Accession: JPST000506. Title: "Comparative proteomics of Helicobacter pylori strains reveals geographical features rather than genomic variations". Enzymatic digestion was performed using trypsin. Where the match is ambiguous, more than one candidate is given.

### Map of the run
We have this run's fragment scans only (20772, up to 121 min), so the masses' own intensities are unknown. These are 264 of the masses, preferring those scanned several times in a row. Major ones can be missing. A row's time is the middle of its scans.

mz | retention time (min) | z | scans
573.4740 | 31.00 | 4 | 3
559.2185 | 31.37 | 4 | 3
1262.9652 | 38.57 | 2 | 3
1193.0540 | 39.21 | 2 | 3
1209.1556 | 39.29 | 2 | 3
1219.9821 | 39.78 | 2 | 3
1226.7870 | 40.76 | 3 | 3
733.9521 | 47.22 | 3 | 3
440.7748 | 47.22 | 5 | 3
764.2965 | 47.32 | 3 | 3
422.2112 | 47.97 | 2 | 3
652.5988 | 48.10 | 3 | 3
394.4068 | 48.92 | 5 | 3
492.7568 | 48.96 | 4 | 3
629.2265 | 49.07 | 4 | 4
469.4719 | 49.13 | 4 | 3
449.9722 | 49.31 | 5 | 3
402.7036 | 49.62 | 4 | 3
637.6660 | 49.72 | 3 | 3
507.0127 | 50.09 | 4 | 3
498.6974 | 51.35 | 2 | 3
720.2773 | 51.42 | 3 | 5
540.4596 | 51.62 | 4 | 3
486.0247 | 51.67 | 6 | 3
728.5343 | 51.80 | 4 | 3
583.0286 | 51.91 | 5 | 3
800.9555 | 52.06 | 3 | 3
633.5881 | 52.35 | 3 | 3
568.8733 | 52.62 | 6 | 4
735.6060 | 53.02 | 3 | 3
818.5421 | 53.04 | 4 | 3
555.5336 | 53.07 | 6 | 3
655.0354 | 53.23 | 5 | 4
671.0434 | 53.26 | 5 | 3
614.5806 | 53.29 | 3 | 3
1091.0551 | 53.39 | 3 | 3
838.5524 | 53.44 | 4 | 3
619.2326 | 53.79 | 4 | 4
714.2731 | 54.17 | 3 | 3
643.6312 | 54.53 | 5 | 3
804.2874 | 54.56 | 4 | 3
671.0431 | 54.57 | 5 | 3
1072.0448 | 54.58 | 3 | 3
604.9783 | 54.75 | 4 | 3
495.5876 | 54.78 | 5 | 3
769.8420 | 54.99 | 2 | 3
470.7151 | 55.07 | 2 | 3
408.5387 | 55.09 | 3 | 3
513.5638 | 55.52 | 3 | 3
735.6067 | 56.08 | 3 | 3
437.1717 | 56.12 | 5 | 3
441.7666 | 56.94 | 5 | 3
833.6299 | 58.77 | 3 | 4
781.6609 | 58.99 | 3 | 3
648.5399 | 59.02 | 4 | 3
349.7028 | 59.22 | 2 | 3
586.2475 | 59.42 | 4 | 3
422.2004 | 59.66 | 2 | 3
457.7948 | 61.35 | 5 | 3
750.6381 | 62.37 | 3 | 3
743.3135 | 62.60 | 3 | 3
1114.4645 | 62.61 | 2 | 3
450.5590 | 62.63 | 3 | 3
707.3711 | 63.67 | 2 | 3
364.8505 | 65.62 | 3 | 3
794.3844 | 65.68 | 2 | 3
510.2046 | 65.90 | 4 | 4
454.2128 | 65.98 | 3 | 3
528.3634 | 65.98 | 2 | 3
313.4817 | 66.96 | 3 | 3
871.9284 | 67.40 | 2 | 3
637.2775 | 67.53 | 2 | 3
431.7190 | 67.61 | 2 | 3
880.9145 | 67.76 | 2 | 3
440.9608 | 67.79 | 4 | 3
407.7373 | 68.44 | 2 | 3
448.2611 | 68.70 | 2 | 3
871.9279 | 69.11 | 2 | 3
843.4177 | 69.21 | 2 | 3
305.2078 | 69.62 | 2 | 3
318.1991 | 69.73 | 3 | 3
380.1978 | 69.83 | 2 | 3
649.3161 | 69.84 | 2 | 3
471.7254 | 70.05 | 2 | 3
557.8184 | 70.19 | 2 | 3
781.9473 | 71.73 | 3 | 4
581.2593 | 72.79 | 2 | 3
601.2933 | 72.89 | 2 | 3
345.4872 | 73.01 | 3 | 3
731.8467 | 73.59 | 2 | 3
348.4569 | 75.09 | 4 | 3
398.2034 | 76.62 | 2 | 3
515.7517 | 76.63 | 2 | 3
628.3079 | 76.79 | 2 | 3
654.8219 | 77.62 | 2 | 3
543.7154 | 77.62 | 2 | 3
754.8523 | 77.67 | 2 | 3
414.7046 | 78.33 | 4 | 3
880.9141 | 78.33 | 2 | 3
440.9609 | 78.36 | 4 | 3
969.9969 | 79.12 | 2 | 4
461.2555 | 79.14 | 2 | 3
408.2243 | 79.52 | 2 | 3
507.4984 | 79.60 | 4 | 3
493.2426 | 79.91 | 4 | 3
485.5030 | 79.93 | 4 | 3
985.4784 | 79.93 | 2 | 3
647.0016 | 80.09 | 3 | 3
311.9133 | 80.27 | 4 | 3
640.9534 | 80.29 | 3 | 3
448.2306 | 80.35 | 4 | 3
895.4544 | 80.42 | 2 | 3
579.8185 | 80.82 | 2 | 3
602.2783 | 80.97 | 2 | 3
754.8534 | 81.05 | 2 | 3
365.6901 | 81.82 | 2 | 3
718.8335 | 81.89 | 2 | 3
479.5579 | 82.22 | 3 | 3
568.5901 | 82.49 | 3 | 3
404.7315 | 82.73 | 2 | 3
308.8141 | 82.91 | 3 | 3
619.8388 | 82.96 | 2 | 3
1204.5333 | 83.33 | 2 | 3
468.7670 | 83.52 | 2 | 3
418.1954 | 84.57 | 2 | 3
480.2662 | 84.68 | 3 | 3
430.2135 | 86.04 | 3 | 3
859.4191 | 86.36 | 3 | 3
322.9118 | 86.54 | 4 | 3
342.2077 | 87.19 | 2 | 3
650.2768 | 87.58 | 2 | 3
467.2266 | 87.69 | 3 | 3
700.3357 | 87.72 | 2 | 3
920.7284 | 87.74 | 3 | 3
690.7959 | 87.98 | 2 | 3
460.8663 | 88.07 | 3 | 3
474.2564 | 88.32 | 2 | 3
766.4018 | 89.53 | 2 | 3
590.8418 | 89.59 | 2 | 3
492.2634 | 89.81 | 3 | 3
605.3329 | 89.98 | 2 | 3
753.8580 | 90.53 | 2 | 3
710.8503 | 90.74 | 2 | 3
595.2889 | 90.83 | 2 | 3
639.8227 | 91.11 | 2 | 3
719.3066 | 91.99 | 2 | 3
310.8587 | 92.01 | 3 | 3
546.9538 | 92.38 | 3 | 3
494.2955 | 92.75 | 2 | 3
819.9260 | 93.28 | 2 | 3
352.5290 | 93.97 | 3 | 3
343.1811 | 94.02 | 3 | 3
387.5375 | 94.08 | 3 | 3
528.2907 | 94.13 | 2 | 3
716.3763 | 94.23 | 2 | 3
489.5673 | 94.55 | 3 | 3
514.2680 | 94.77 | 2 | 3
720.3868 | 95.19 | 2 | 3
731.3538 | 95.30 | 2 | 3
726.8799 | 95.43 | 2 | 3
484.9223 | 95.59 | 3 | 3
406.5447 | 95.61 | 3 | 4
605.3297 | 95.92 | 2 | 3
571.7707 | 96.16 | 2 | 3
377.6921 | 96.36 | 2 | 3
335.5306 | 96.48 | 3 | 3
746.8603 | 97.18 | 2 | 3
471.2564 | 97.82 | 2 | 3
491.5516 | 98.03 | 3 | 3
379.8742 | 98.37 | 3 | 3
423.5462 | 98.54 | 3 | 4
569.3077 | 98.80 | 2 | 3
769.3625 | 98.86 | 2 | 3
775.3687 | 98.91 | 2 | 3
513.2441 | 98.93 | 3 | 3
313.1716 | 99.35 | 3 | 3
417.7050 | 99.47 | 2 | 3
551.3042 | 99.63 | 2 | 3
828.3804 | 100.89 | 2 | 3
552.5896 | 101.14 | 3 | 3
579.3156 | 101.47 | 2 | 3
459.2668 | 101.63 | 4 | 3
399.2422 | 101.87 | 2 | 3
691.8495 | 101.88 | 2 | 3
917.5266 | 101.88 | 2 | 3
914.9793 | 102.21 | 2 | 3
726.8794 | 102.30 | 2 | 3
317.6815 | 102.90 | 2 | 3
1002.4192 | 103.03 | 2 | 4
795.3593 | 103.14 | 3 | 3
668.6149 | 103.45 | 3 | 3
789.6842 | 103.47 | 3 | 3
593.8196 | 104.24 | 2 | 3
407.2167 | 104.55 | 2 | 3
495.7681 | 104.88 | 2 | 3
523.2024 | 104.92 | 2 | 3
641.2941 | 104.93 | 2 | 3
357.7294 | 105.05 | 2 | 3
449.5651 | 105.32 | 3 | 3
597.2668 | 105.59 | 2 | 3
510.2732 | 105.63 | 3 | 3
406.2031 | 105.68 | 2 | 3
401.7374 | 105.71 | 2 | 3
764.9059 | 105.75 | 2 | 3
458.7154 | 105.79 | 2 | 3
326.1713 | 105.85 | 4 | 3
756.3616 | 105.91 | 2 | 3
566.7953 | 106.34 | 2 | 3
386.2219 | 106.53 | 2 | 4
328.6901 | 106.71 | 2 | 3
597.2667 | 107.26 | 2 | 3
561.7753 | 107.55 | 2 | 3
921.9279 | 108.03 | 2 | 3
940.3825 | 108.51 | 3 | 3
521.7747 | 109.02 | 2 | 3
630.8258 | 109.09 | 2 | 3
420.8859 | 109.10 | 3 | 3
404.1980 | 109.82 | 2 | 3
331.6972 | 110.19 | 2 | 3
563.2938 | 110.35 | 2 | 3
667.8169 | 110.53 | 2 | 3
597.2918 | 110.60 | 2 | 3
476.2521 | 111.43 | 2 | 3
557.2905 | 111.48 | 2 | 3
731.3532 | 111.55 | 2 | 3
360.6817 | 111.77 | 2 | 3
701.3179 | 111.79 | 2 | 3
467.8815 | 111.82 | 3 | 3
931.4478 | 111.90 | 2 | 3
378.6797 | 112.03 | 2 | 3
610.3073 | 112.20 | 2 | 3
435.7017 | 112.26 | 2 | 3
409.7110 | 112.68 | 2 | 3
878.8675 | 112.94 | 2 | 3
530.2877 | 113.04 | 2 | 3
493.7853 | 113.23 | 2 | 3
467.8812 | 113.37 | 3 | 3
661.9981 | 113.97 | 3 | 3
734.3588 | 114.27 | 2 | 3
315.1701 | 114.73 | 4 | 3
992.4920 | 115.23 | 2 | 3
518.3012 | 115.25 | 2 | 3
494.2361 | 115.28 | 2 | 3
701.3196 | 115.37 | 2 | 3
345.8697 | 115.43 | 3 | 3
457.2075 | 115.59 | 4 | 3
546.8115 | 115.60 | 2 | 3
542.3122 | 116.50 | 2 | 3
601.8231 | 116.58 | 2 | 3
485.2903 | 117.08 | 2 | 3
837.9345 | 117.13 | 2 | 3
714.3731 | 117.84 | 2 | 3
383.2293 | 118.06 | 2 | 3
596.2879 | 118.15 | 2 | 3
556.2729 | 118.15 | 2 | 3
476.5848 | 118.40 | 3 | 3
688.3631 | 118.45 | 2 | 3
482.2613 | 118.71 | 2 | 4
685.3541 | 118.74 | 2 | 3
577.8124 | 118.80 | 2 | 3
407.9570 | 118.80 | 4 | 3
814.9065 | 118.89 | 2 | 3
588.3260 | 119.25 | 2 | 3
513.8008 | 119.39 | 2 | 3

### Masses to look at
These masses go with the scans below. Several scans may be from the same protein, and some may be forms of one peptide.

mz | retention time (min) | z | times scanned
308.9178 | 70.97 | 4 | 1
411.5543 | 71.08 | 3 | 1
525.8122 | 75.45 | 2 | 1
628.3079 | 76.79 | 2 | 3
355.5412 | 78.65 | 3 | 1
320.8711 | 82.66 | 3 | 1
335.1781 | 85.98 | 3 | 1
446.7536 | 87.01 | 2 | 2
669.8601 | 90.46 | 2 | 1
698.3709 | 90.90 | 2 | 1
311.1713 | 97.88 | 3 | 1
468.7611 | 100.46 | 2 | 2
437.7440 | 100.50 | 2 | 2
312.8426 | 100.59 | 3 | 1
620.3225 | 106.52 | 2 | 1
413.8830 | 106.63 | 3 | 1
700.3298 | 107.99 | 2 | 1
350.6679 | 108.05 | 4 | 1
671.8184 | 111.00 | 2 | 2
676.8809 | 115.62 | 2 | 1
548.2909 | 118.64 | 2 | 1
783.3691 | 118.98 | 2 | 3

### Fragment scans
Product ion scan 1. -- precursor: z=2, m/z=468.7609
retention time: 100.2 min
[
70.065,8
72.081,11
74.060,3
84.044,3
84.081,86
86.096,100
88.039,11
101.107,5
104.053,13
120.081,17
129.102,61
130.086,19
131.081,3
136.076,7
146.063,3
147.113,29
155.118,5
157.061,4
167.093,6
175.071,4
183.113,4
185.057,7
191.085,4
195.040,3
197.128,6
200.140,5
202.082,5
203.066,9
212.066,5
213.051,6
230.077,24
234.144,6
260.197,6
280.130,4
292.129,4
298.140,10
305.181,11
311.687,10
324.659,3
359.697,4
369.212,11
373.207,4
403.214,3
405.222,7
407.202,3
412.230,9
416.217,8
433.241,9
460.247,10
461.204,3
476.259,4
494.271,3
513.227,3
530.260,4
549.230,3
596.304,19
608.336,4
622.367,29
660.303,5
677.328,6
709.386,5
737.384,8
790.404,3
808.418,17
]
Likeliest peptide: KAESNFLK (99%)
Source protein: Uncharacterized protein (BB468_07760, A0AB36S1G9)
Annotation:
147.113,y1
260.197,y2
608.336,y5
737.384,y6
808.418,y7
200.140,b2
416.217,b4
530.260,b5
677.328,b6
790.404,b7
129.102,y1-H2O
130.086,y1-NH3
183.113,b2-NH3
513.227,b5-NH3
660.303,b6-NH3
101.107,a1
460.247,prec-NH3 2+
84.044,imm. E-H2O
84.081,imm. K-NH3
86.096,imm. L/I
120.081,imm. F

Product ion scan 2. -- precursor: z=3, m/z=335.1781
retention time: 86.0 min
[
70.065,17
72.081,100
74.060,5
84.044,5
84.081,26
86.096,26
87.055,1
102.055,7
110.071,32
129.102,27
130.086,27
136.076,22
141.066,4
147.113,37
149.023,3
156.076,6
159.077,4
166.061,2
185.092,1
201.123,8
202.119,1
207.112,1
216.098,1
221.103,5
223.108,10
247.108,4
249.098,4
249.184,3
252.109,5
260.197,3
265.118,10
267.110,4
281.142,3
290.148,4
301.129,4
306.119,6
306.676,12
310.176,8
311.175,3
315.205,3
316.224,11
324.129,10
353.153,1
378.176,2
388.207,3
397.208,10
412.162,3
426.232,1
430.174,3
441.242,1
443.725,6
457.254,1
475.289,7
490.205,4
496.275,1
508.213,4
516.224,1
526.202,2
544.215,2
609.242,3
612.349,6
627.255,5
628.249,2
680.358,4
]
Likeliest peptide: VEYHNTIK (98%)
Source protein: Type I restriction enzyme endonuclease subunit (EGW01_05705, A0A3N5CF31)
Annotation:
147.113,y1
74.060,y1 2+
260.197,y2
475.289,y4
612.349,y5
306.676,y5 2+
388.207,y6 2+
129.102,y1-H2O
130.086,y1-NH3
443.725,y7-H2O 2+
201.123,a2
216.098,internal NT
252.109,internal HN
301.129,internal YH
412.162,internal EYH-H2O
430.174,internal EYH
516.224,internal YHNT
544.215,internal EYHN
72.081,imm. V
84.044,imm. E-H2O
84.081,imm. K-NH3
86.096,imm. L/I
87.055,imm. N
102.055,imm. E
110.071,imm. H
136.076,imm. Y

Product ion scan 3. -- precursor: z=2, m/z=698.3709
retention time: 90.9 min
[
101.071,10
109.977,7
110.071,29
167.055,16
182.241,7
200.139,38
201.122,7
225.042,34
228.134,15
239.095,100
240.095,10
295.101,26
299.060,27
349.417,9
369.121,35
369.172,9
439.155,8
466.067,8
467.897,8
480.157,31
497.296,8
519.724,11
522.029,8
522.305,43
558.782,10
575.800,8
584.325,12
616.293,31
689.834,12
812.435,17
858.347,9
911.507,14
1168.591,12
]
Likeliest peptide: NIQEVEVSH(+57.02)KR (55%); else NIQEVEVSHK(+57.02)R (20%)
Positional isomers that this scan does not fully resolve.
Source protein: Phosphoglycerate kinase (pgk, P56154), if the peptide is right
Annotation (top candidate):
497.296,y3
584.325,y4
812.435,y6
911.507,y7
1168.591,y9
228.134,b2
575.800,y9-H2O 2+
200.139,a2
101.071,imm. Q
110.071,imm. H

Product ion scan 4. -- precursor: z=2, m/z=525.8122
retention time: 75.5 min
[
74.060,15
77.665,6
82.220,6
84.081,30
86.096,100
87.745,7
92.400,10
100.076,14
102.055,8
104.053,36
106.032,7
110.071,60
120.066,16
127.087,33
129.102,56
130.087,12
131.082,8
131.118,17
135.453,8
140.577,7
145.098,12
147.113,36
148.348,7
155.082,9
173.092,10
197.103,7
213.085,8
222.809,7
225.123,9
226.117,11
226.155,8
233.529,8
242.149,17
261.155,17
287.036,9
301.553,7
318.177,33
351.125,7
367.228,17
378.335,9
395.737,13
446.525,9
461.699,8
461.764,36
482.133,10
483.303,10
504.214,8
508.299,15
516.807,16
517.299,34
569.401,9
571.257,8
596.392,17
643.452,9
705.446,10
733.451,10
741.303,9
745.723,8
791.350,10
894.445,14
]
Likeliest peptide: GRVGILHGNK (95%)
Source protein: Tryptophan synthase beta chain (trpB, A0AAE7ATV5)
Annotation:
147.113,y1
261.155,y2
318.177,y3
483.303,b5
596.392,b6
733.451,b7
367.228,b7 2+
395.737,b8 2+
129.102,y1-H2O
130.087,y1-NH3
197.103,b2-NH3
516.807,prec-H2O 2+
517.299,prec-NH3 2+
84.081,imm. K-NH3
86.096,imm. L/I
110.071,imm. H

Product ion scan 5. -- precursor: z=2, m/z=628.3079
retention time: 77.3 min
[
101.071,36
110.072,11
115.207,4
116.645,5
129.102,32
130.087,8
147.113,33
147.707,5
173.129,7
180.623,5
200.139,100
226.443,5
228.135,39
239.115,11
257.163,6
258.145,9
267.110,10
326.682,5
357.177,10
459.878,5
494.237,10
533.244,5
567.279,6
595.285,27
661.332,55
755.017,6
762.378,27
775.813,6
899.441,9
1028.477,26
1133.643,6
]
Likeliest peptide: (+57.02)-AVEHTPMSAQK (70%)
Source protein: SPOR domain-containing protein (F7218_00255, A0A7K1NY59), if the peptide is right
Annotation:
147.113,y1
661.332,y6
762.378,y7
899.441,y8
1028.477,y9
228.135,b2
357.177,b3
494.237,b4
595.285,b5
129.102,y1-H2O
130.087,y1-NH3
257.163,y2-H2O
258.145,y2-NH3
101.071,a1
200.139,a2
239.115,internal HT
267.110,internal EH
110.072,imm. H

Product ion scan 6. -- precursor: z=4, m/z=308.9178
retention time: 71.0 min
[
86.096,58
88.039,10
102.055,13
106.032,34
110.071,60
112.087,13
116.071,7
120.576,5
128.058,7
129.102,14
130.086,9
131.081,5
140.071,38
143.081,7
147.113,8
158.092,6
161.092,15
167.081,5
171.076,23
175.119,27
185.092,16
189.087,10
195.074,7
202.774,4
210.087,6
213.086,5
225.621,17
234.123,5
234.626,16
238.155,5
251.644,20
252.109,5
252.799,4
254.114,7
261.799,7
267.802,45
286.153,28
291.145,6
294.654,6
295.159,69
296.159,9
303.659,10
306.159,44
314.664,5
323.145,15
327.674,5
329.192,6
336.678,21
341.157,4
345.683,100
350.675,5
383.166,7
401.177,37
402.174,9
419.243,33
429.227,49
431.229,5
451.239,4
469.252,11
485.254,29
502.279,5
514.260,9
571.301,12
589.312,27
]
Likeliest peptide: REDLIHGGAHK (99%)
Source protein: Tryptophan synthase beta chain (trpB, A0AAE7ATV5)
Annotation:
147.113,y1
469.252,y5
303.659,y6 2+
202.774,y6 3+
286.153,b2
401.177,b3
514.260,b4
129.102,y1-H2O
130.086,y1-NH3
383.166,b3-H2O
252.109,internal HGG
323.145,internal HGGA
86.096,imm. L/I
88.039,imm. D
102.055,imm. E
110.071,imm. H
112.087,imm. R-NH3

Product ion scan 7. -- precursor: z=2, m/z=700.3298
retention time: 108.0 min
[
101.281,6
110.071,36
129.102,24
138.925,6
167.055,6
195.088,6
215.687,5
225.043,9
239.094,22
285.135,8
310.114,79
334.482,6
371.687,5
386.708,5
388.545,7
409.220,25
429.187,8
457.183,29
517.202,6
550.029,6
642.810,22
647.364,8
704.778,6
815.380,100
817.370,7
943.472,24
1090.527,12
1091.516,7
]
Likeliest peptide: DGHFKPH(+57.02)DFSR (60%); else DGHFKPHD(+57.02)FSR (10%)
Positional isomers that this scan does not fully resolve.
Source protein: Alcohol dehydrogenase (AM496_02885, A0ABD4B6E0), if the peptide is right
Annotation (top candidate):
409.220,y3
815.380,y6
943.472,y7
1090.527,y8
642.810,y10 2+
310.114,b3
457.183,b4
429.187,a4
195.088,internal GH
285.135,internal HF
110.071,imm. H

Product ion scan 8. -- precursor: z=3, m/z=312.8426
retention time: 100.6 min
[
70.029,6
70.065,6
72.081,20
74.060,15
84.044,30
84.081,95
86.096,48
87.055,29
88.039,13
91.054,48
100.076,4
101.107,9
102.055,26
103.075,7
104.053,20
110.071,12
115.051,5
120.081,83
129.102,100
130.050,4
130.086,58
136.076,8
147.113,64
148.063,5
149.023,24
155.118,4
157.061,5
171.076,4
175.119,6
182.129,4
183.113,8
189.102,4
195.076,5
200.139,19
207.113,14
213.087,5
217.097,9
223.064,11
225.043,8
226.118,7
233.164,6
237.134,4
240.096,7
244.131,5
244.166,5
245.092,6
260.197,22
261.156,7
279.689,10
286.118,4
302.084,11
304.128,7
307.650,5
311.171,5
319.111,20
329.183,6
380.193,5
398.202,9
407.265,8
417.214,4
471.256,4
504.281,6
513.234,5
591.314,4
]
The same neutral mass as scan 1, in a different charge state and at about the same time. Shared peaks include scan 1's b2, y1 and y2.
Likeliest peptide: KAESNFLK (99%)
Source protein: Uncharacterized protein (BB468_07760, A0AB36S1G9)
Annotation:
147.113,y1
74.060,y1 2+
260.197,y2
407.265,y3
261.156,y4 2+
200.139,b2
329.183,b3
129.102,y1-H2O
130.086,y1-NH3
504.281,y4-NH3
591.314,y5-NH3
182.129,b2-H2O
183.113,b2-NH3
311.171,b3-H2O
398.202,b4-H2O
513.234,b5-NH3
101.107,a1
84.044,imm. E-H2O
84.081,imm. K-NH3
86.096,imm. L/I
87.055,imm. N
102.055,imm. E
120.081,imm. F

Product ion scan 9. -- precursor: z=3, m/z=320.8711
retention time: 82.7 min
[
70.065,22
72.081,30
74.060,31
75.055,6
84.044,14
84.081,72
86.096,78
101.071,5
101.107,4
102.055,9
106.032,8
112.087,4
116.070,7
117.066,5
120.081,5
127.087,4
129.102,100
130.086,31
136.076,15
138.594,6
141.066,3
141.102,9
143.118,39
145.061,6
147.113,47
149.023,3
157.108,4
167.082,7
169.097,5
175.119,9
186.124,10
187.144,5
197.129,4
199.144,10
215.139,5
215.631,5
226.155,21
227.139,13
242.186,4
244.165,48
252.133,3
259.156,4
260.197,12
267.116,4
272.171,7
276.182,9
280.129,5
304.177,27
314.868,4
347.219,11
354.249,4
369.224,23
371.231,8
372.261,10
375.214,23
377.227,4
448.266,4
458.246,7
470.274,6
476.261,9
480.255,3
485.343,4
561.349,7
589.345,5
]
Likeliest peptide: RFATLKPK (99%)
Source protein: KpsF/GutQ family sugar-phosphate isomerase (HG562_07070, A0AAE7PK64)
Annotation:
147.113,y1
74.060,y1 2+
244.165,y2
372.261,y3
485.343,y4
304.177,b2
375.214,b3
476.261,b4
589.345,b5
129.102,y1-H2O
130.086,y1-NH3
226.155,y2-H2O
227.139,y2-NH3
354.249,y3-H2O
458.246,b4-H2O
276.182,a2
347.219,a3
448.266,a4
561.349,a5
314.868,prec-H2O 3+
187.144,internal TL-CO
197.129,internal TL-H2O
215.139,internal TL
242.186,internal LK
70.065,imm. P
84.081,imm. K-NH3
86.096,imm. L/I
101.107,imm. K
112.087,imm. R-NH3
120.081,imm. F

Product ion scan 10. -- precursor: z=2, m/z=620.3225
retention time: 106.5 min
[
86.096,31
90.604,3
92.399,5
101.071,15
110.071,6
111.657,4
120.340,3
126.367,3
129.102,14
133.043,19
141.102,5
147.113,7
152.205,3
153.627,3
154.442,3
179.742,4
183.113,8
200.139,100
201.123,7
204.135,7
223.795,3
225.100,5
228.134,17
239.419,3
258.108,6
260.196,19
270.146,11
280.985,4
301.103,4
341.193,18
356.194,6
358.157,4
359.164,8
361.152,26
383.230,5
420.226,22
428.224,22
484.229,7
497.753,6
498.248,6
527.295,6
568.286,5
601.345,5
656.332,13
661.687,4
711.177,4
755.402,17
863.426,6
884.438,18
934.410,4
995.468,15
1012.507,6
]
Likeliest peptide: NIQEVEVSH(+57.02)K (75%)
Source protein: Phosphoglycerate kinase (pgk, P56154), if the peptide is right
Annotation:
147.113,y1
341.193,y2
428.224,y3
527.295,y4
656.332,y5
755.402,y6
884.438,y7
1012.507,y8
228.134,b2
356.194,b3
129.102,y1-H2O
995.468,y8-NH3
497.753,y8-H2O 2+
498.248,y8-NH3 2+
200.139,a2
258.108,internal QE
358.157,internal EVE
86.096,imm. L/I
101.071,imm. Q
110.071,imm. H

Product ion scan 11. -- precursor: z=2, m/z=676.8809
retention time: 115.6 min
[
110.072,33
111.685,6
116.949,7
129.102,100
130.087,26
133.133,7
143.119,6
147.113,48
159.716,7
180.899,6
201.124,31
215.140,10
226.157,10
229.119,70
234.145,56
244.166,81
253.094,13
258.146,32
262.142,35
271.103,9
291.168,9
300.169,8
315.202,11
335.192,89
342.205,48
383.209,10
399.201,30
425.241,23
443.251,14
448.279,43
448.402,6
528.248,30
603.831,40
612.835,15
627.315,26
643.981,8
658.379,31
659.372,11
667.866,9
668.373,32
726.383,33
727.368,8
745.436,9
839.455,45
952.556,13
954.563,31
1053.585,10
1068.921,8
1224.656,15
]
Likeliest peptide: KGNTLIVVEHDK (99%)
Source protein: UvrABC system protein A (uvrA, Q9ZLD6)
Annotation:
147.113,y1
262.142,y2
399.201,y3
528.248,y4
627.315,y5
726.383,y6
839.455,y7
952.556,y8
1053.585,y9
1224.656,y11
612.835,y11 2+
300.169,b3
954.563,b9
603.831,b11 2+
129.102,y1-H2O
130.087,y1-NH3
383.209,b4-H2O
667.866,prec-H2O 2+
668.373,prec-NH3 2+
110.072,imm. H

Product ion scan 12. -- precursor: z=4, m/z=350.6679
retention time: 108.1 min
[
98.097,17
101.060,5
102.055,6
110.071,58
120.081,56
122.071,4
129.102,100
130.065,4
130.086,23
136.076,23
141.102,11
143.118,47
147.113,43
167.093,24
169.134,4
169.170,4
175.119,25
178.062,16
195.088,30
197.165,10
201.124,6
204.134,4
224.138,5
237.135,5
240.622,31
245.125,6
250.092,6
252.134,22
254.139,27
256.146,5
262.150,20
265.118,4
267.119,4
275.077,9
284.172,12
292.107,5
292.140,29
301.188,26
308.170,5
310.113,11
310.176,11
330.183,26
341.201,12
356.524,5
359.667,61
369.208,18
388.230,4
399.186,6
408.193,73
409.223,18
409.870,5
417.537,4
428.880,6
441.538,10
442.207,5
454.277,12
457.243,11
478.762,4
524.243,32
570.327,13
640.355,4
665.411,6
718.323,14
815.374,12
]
Likeliest peptide: DGHFKPH(+57.02)DFSR (75%)
Source protein: Alcohol dehydrogenase (AM496_02885, A0ABD4B6E0), if the peptide is right
Annotation:
175.119,y1
262.150,y2
409.223,y3
524.243,y4
718.323,y5
359.667,y5 2+
815.374,y6
408.193,y6 2+
409.870,y9 3+
428.880,y10 3+
310.113,b3
245.125,y2-NH3
399.186,y6-H2O 2+
292.107,b3-H2O
110.071,imm. H
120.081,imm. F

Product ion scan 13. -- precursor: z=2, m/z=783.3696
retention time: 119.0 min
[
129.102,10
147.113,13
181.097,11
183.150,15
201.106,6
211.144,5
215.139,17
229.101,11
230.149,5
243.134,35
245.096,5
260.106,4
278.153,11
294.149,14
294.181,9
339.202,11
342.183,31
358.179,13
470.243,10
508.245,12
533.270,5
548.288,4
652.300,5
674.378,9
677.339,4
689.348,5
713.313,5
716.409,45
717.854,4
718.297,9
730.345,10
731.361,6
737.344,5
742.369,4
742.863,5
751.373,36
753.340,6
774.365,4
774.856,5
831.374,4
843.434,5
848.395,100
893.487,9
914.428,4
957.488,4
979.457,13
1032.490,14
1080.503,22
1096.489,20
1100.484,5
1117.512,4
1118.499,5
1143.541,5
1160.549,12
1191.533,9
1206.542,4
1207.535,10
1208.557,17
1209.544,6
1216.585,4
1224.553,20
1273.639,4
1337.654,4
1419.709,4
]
Likeliest peptide: MPIQTNQTQTEM(+15.99)K (95%)
Source protein: SPOR domain-containing protein (F7218_00255, A0A7K1NY59)
Annotation:
147.113,y1
294.149,y2
652.300,y5
753.340,y6
1096.489,y9
1224.553,y10
1337.654,y11
717.854,y12 2+
229.101,b2
342.183,b3
470.243,b4
914.428,b8
1143.541,b10
129.102,y1-H2O
230.149,y2-CH4SO
689.348,y6-CH4SO
1032.490,y9-CH4SO
1160.549,y10-CH4SO
1206.542,y10-H2O
1207.535,y10-NH3
1273.639,y11-CH4SO
201.106,a2
751.373,prec-CH4SO 2+
774.365,prec-H2O 2+
774.856,prec-NH3 2+
339.202,internal PIQ

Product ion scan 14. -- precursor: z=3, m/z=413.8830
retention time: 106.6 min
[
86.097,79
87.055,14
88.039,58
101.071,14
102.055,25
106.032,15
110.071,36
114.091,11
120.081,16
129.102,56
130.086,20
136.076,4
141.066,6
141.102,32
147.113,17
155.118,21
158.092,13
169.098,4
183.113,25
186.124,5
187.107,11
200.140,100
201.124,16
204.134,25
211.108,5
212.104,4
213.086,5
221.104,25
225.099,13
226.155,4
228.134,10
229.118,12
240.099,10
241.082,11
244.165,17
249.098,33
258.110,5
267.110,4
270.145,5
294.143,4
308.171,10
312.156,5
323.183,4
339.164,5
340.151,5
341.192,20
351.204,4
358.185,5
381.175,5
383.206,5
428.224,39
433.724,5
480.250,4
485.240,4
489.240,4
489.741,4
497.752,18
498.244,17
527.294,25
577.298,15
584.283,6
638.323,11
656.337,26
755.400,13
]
Likeliest peptide: NIQEVEVSH(+57.02)K (70%)
Source protein: Phosphoglycerate kinase (pgk, P56154), if the peptide is right
Annotation:
147.113,y1
341.192,y2
428.224,y3
527.294,y4
656.337,y5
755.400,y6
228.134,b2
485.240,b4
129.102,y1-H2O
130.086,y1-NH3
323.183,y2-H2O
638.323,y5-H2O
433.724,y7-H2O 2+
497.752,y8-H2O 2+
498.244,y8-NH3 2+
211.108,b2-NH3
339.164,b3-NH3
87.055,a1
200.140,a2
169.098,internal VS-H2O
187.107,internal VS
201.124,internal EV-CO
229.118,internal EV
240.099,internal QE-H2O
258.110,internal QE
86.097,imm. L/I
101.071,imm. Q
102.055,imm. E
110.071,imm. H

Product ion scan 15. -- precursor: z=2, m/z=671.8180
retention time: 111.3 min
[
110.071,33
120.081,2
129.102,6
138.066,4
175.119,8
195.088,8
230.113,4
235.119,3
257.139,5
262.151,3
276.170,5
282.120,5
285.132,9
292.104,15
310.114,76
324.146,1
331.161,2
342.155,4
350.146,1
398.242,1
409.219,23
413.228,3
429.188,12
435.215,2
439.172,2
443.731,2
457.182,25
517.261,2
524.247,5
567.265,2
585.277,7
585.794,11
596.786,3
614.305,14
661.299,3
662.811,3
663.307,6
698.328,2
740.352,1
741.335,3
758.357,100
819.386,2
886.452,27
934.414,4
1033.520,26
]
Likeliest peptide: DGHFKPHDFSR (99%)
Source protein: Alcohol dehydrogenase (AM496_02885, A0ABD4B6E0)
Annotation:
175.119,y1
262.151,y2
409.219,y3
524.247,y4
661.299,y5
758.357,y6
886.452,y7
443.731,y7 2+
1033.520,y8
517.261,y8 2+
585.794,y9 2+
614.305,y10 2+
310.114,b3
457.182,b4
585.277,b5
819.386,b7
934.414,b8
740.352,y6-H2O
741.335,y6-NH3
435.215,y7-NH3 2+
292.104,b3-H2O
439.172,b4-H2O
567.265,b5-H2O
282.120,a3
429.188,a4
662.811,prec-H2O 2+
663.307,prec-NH3 2+
195.088,internal GH
235.119,internal PH
257.139,internal HF-CO
276.170,internal FK
285.132,internal HF
342.155,internal GHF
350.146,internal PHD
413.228,internal HFK
110.071,imm. H
120.081,imm. F

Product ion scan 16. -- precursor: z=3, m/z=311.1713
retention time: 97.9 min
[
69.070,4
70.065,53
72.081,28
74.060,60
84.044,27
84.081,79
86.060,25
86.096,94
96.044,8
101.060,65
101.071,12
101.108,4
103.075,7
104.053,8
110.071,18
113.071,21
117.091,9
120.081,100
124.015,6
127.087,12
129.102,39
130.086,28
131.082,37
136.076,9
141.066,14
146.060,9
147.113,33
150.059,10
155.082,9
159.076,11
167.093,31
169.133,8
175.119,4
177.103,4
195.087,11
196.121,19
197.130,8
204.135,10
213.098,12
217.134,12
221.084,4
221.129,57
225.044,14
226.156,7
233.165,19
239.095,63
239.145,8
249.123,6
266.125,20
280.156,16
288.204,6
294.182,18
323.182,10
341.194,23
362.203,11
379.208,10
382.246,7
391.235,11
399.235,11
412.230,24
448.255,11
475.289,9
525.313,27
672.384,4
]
Likeliest peptide: GTTFLAH(+57.02)K (90%)
Source protein: Phosphoglycerate kinase (pgk, P56154)
Annotation:
147.113,y1
74.060,y1 2+
341.194,y2
412.230,y3
525.313,y4
672.384,y5
159.076,b2
129.102,y1-H2O
130.086,y1-NH3
323.182,y2-H2O
141.066,b2-H2O
131.082,a2
379.208,internal LAH(+57.02)
84.081,imm. K-NH3
86.096,imm. L/I
101.108,imm. K
110.071,imm. H
120.081,imm. F

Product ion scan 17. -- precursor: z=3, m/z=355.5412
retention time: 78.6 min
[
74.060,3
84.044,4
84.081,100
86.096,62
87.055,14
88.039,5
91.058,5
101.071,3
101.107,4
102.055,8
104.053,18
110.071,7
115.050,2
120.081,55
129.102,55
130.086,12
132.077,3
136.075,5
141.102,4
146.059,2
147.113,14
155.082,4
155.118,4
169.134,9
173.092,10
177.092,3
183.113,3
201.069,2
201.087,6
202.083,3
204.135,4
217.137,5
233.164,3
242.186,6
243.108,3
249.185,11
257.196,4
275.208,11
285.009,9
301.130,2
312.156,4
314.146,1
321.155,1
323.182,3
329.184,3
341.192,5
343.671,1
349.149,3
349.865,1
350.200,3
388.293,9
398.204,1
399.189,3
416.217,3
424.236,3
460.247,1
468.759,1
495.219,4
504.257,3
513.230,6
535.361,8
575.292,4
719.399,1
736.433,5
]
Relative to scan 1, this peptide measures about 128.09 Da heavier. Shared peaks include scan 1's b4 and y1. Moved by the same mass: that scan's y2 to 388.293 (y3 here), y5 to 736.433 (y6 here).
Likeliest peptide: KAESNFLKK (99%)
Source protein: Uncharacterized protein (BB468_07760, A0AB36S1G9)
Annotation:
147.113,y1
74.060,y1 2+
275.208,y2
388.293,y3
535.361,y4
736.433,y6
468.759,y8 2+
329.184,b3
416.217,b4
129.102,y1-H2O
130.086,y1-NH3
257.196,y2-H2O
719.399,y6-NH3
424.236,y7-H2O 2+
460.247,y8-NH3 2+
183.113,b2-NH3
312.156,b3-NH3
398.204,b4-H2O
399.189,b4-NH3
513.230,b5-NH3
101.107,a1
349.865,prec-NH3 3+
349.149,internal SNF
84.044,imm. E-H2O
84.081,imm. K-NH3
86.096,imm. L/I
87.055,imm. N
102.055,imm. E
120.081,imm. F

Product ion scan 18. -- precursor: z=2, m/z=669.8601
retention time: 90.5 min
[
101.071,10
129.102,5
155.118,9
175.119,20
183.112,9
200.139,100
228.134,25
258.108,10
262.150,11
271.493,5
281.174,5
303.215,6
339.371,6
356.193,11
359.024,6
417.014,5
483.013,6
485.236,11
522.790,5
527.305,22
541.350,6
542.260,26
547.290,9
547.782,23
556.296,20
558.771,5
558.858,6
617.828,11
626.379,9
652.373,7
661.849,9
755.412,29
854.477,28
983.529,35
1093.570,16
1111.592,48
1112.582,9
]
Likeliest peptide: NIQEVEVSHKR (99%)
Source protein: Phosphoglycerate kinase (pgk, P56154)
Annotation:
175.119,y1
303.215,y2
527.305,y4
626.379,y5
755.412,y6
854.477,y7
983.529,y8
1111.592,y9
556.296,y9 2+
228.134,b2
356.193,b3
485.236,b4
1093.570,y9-H2O
547.290,y9-H2O 2+
547.782,y9-NH3 2+
200.139,a2
258.108,internal QE
101.071,imm. Q

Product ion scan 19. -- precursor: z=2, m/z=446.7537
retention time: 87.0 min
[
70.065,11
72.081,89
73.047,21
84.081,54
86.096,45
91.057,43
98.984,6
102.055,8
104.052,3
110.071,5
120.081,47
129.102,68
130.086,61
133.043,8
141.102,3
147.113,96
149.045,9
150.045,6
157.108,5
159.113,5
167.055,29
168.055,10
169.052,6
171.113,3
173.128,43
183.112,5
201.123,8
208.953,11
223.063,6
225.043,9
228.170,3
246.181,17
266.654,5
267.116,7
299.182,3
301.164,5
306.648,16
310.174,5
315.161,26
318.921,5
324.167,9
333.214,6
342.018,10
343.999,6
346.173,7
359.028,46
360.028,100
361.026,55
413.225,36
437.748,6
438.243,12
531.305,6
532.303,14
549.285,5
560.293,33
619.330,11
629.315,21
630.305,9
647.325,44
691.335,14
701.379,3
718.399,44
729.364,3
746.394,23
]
Likeliest peptide: RAANFSVK (98%)
Source protein: ORF6 (Q6PRF1)
Annotation:
147.113,y1
246.181,y2
333.214,y3
299.182,b3
413.225,b4
560.293,b5
647.325,b6
324.167,b6 2+
746.394,b7
129.102,y1-H2O
130.086,y1-NH3
228.170,y2-H2O
629.315,b6-H2O
630.305,b6-NH3
315.161,b6-H2O 2+
729.364,b7-NH3
619.330,a6
718.399,a7
437.748,prec-H2O 2+
438.243,prec-NH3 2+
72.081,imm. V
84.081,imm. K-NH3
120.081,imm. F

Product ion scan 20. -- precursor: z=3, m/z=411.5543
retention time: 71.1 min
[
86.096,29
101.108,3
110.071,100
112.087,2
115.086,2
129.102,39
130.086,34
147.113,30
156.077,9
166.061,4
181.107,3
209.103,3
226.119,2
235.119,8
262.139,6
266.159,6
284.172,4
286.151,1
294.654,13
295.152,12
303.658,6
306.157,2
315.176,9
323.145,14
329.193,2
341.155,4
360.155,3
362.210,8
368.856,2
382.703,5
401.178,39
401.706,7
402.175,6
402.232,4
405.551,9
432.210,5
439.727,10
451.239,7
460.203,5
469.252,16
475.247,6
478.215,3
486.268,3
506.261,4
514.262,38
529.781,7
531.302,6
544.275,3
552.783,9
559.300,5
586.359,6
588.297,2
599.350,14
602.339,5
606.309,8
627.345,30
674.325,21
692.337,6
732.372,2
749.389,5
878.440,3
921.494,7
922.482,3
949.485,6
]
Same neutral mass as scan 6, in a different charge state and at about the same time. The peaks in common include that scan's b2, b3, b4, y1, y5 and y6 2+.
Likeliest peptide: REDLIHGGAHK (99%)
Source protein: Tryptophan synthase beta chain (trpB, A0AAE7ATV5)
Annotation:
147.113,y1
284.172,y2
469.252,y5
606.309,y6
303.658,y6 2+
286.151,b2
401.178,b3
514.262,b4
627.345,b5
382.703,b6 2+
878.440,b8
439.727,b8 2+
949.485,b9
475.247,b9 2+
129.102,y1-H2O
130.086,y1-NH3
266.159,y2-H2O
486.268,a4
599.350,a5
921.494,a9
405.551,prec-H2O 3+
181.107,internal AH-CO
209.103,internal AH
323.145,internal HGGA
86.096,imm. L/I
101.108,imm. K
110.071,imm. H
112.087,imm. R-NH3

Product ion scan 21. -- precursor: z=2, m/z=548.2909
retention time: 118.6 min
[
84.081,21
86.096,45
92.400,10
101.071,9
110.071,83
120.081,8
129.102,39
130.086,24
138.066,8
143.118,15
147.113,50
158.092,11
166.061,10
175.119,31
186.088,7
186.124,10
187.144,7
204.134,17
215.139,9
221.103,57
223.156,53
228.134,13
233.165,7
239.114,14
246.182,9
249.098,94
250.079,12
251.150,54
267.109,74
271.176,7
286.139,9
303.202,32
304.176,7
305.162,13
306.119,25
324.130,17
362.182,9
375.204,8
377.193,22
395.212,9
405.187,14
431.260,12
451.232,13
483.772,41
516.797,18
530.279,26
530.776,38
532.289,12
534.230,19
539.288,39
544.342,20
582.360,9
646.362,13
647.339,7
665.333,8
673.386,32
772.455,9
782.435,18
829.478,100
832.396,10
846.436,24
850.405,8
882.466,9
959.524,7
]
Likeliest peptide: EHGVEIQGVK (99%)
Source protein: Type I restriction enzyme endonuclease subunit (EGW01_05705, A0A3N5CF31)
Annotation:
147.113,y1
246.182,y2
303.202,y3
431.260,y4
544.342,y5
673.386,y6
772.455,y7
829.478,y8
483.772,y9 2+
267.109,b2
324.130,b3
850.405,b8
129.102,y1-H2O
130.086,y1-NH3
249.098,b2-H2O
306.119,b3-H2O
405.187,b4-H2O
534.230,b5-H2O
832.396,b8-H2O
239.114,a2
539.288,prec-H2O 2+
158.092,internal QG-CO
186.088,internal QG
286.139,internal GVE
84.081,imm. K-NH3
86.096,imm. L/I
101.071,imm. Q
110.071,imm. H

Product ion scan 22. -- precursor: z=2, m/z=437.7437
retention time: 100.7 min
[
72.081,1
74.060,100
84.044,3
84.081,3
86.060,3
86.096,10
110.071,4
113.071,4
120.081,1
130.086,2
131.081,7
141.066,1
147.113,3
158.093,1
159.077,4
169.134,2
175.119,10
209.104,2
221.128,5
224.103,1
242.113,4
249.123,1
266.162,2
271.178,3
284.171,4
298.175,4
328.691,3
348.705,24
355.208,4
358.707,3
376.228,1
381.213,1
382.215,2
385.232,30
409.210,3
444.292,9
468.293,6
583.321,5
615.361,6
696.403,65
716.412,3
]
Against scan 16, the neutral mass is about 57.02 Da lighter. Shared peaks include that scan's b2 and y1. Moved by the same mass: that scan's y2 to 284.171, y3 to 355.208, y4 to 468.293, y5 to 615.361.
Likeliest peptide: GTTFLAHK (99%)
Source protein: Phosphoglycerate kinase (pgk, P56154)
Annotation:
147.113,y1
284.171,y2
355.208,y3
468.293,y4
615.361,y5
716.412,y6
358.707,y6 2+
159.077,b2
130.086,y1-NH3
266.162,y2-H2O
141.066,b2-H2O
242.113,b3-H2O
131.081,a2
74.060,imm. T
84.081,imm. K-NH3
86.096,imm. L/I
110.071,imm. H
120.081,imm. F

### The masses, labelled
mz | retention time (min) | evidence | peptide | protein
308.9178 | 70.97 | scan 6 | REDLIHGGAHK | trpB
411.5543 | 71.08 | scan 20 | REDLIHGGAHK | trpB
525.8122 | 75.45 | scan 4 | GRVGILHGNK | trpB
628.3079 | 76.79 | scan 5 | (+57.02)-AVEHTPMSAQK (uncertain) | SPOR domain-containing protein (A0A7K1NY59), if the peptide is right
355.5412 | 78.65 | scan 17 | KAESNFLKK | Uncharacterized protein (A0AB36S1G9)
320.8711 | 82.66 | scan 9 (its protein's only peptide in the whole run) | RFATLKPK | KpsF/GutQ family sugar-phosphate isomerase (A0AAE7PK64) (rests on one peptide)
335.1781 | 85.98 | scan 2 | VEYHNTIK | Type I restriction enzyme endonuclease subunit (A0A3N5CF31)
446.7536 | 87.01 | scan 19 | RAANFSVK | ORF6 (Q6PRF1)
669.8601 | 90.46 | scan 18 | NIQEVEVSHKR | pgk
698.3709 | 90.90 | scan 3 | NIQEVEVSH(+57.02)KR (uncertain) | pgk, if the peptide is right
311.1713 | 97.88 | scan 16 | GTTFLAH(+57.02)K | pgk
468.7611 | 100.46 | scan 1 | KAESNFLK | Uncharacterized protein (A0AB36S1G9)
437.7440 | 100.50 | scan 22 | GTTFLAHK | pgk
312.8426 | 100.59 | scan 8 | KAESNFLK | Uncharacterized protein (A0AB36S1G9)
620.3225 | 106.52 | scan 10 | NIQEVEVSH(+57.02)K (uncertain) | pgk, if the peptide is right
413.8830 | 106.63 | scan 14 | NIQEVEVSH(+57.02)K (uncertain) | pgk, if the peptide is right
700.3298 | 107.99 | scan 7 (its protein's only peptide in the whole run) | DGHFKPH(+57.02)DFSR (uncertain) | Alcohol dehydrogenase (A0ABD4B6E0), if the peptide is right (rests on one peptide)
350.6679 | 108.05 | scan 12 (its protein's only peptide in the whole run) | DGHFKPH(+57.02)DFSR (uncertain) | Alcohol dehydrogenase (A0ABD4B6E0), if the peptide is right (rests on one peptide)
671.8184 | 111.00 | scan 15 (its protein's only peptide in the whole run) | DGHFKPHDFSR | Alcohol dehydrogenase (A0ABD4B6E0) (rests on one peptide)
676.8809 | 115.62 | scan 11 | KGNTLIVVEHDK | uvrA
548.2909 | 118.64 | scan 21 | EHGVEIQGVK | Type I restriction enzyme endonuclease subunit (A0A3N5CF31)
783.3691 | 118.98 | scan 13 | MPIQTNQTQTEM(+15.99)K | SPOR domain-containing protein (A0A7K1NY59)

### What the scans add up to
- Scans 1, 8 and 17: 2 peptides of Uncharacterized protein (BB468_07760, A0AB36S1G9). These scans cover residues 133-141 of its 216 residues.
- Scans 2 and 21: 2 peptides of Type I restriction enzyme endonuclease subunit (EGW01_05705, A0A3N5CF31). These scans cover residues 487-494 and 852-861 of its 1000 residues.
- Scans 4, 6 and 20: 2 peptides of Tryptophan synthase beta chain (trpB, A0AAE7ATV5). These scans cover residues 75-85 and 272-281 of its 393 residues.
- Scans 16, 18 and 22: 2 peptides of Phosphoglycerate kinase (pgk, P56154). These scans cover residues 13-23 and 338-345 of its 402 residues. Scans 3, 10 and 14 may belong here too.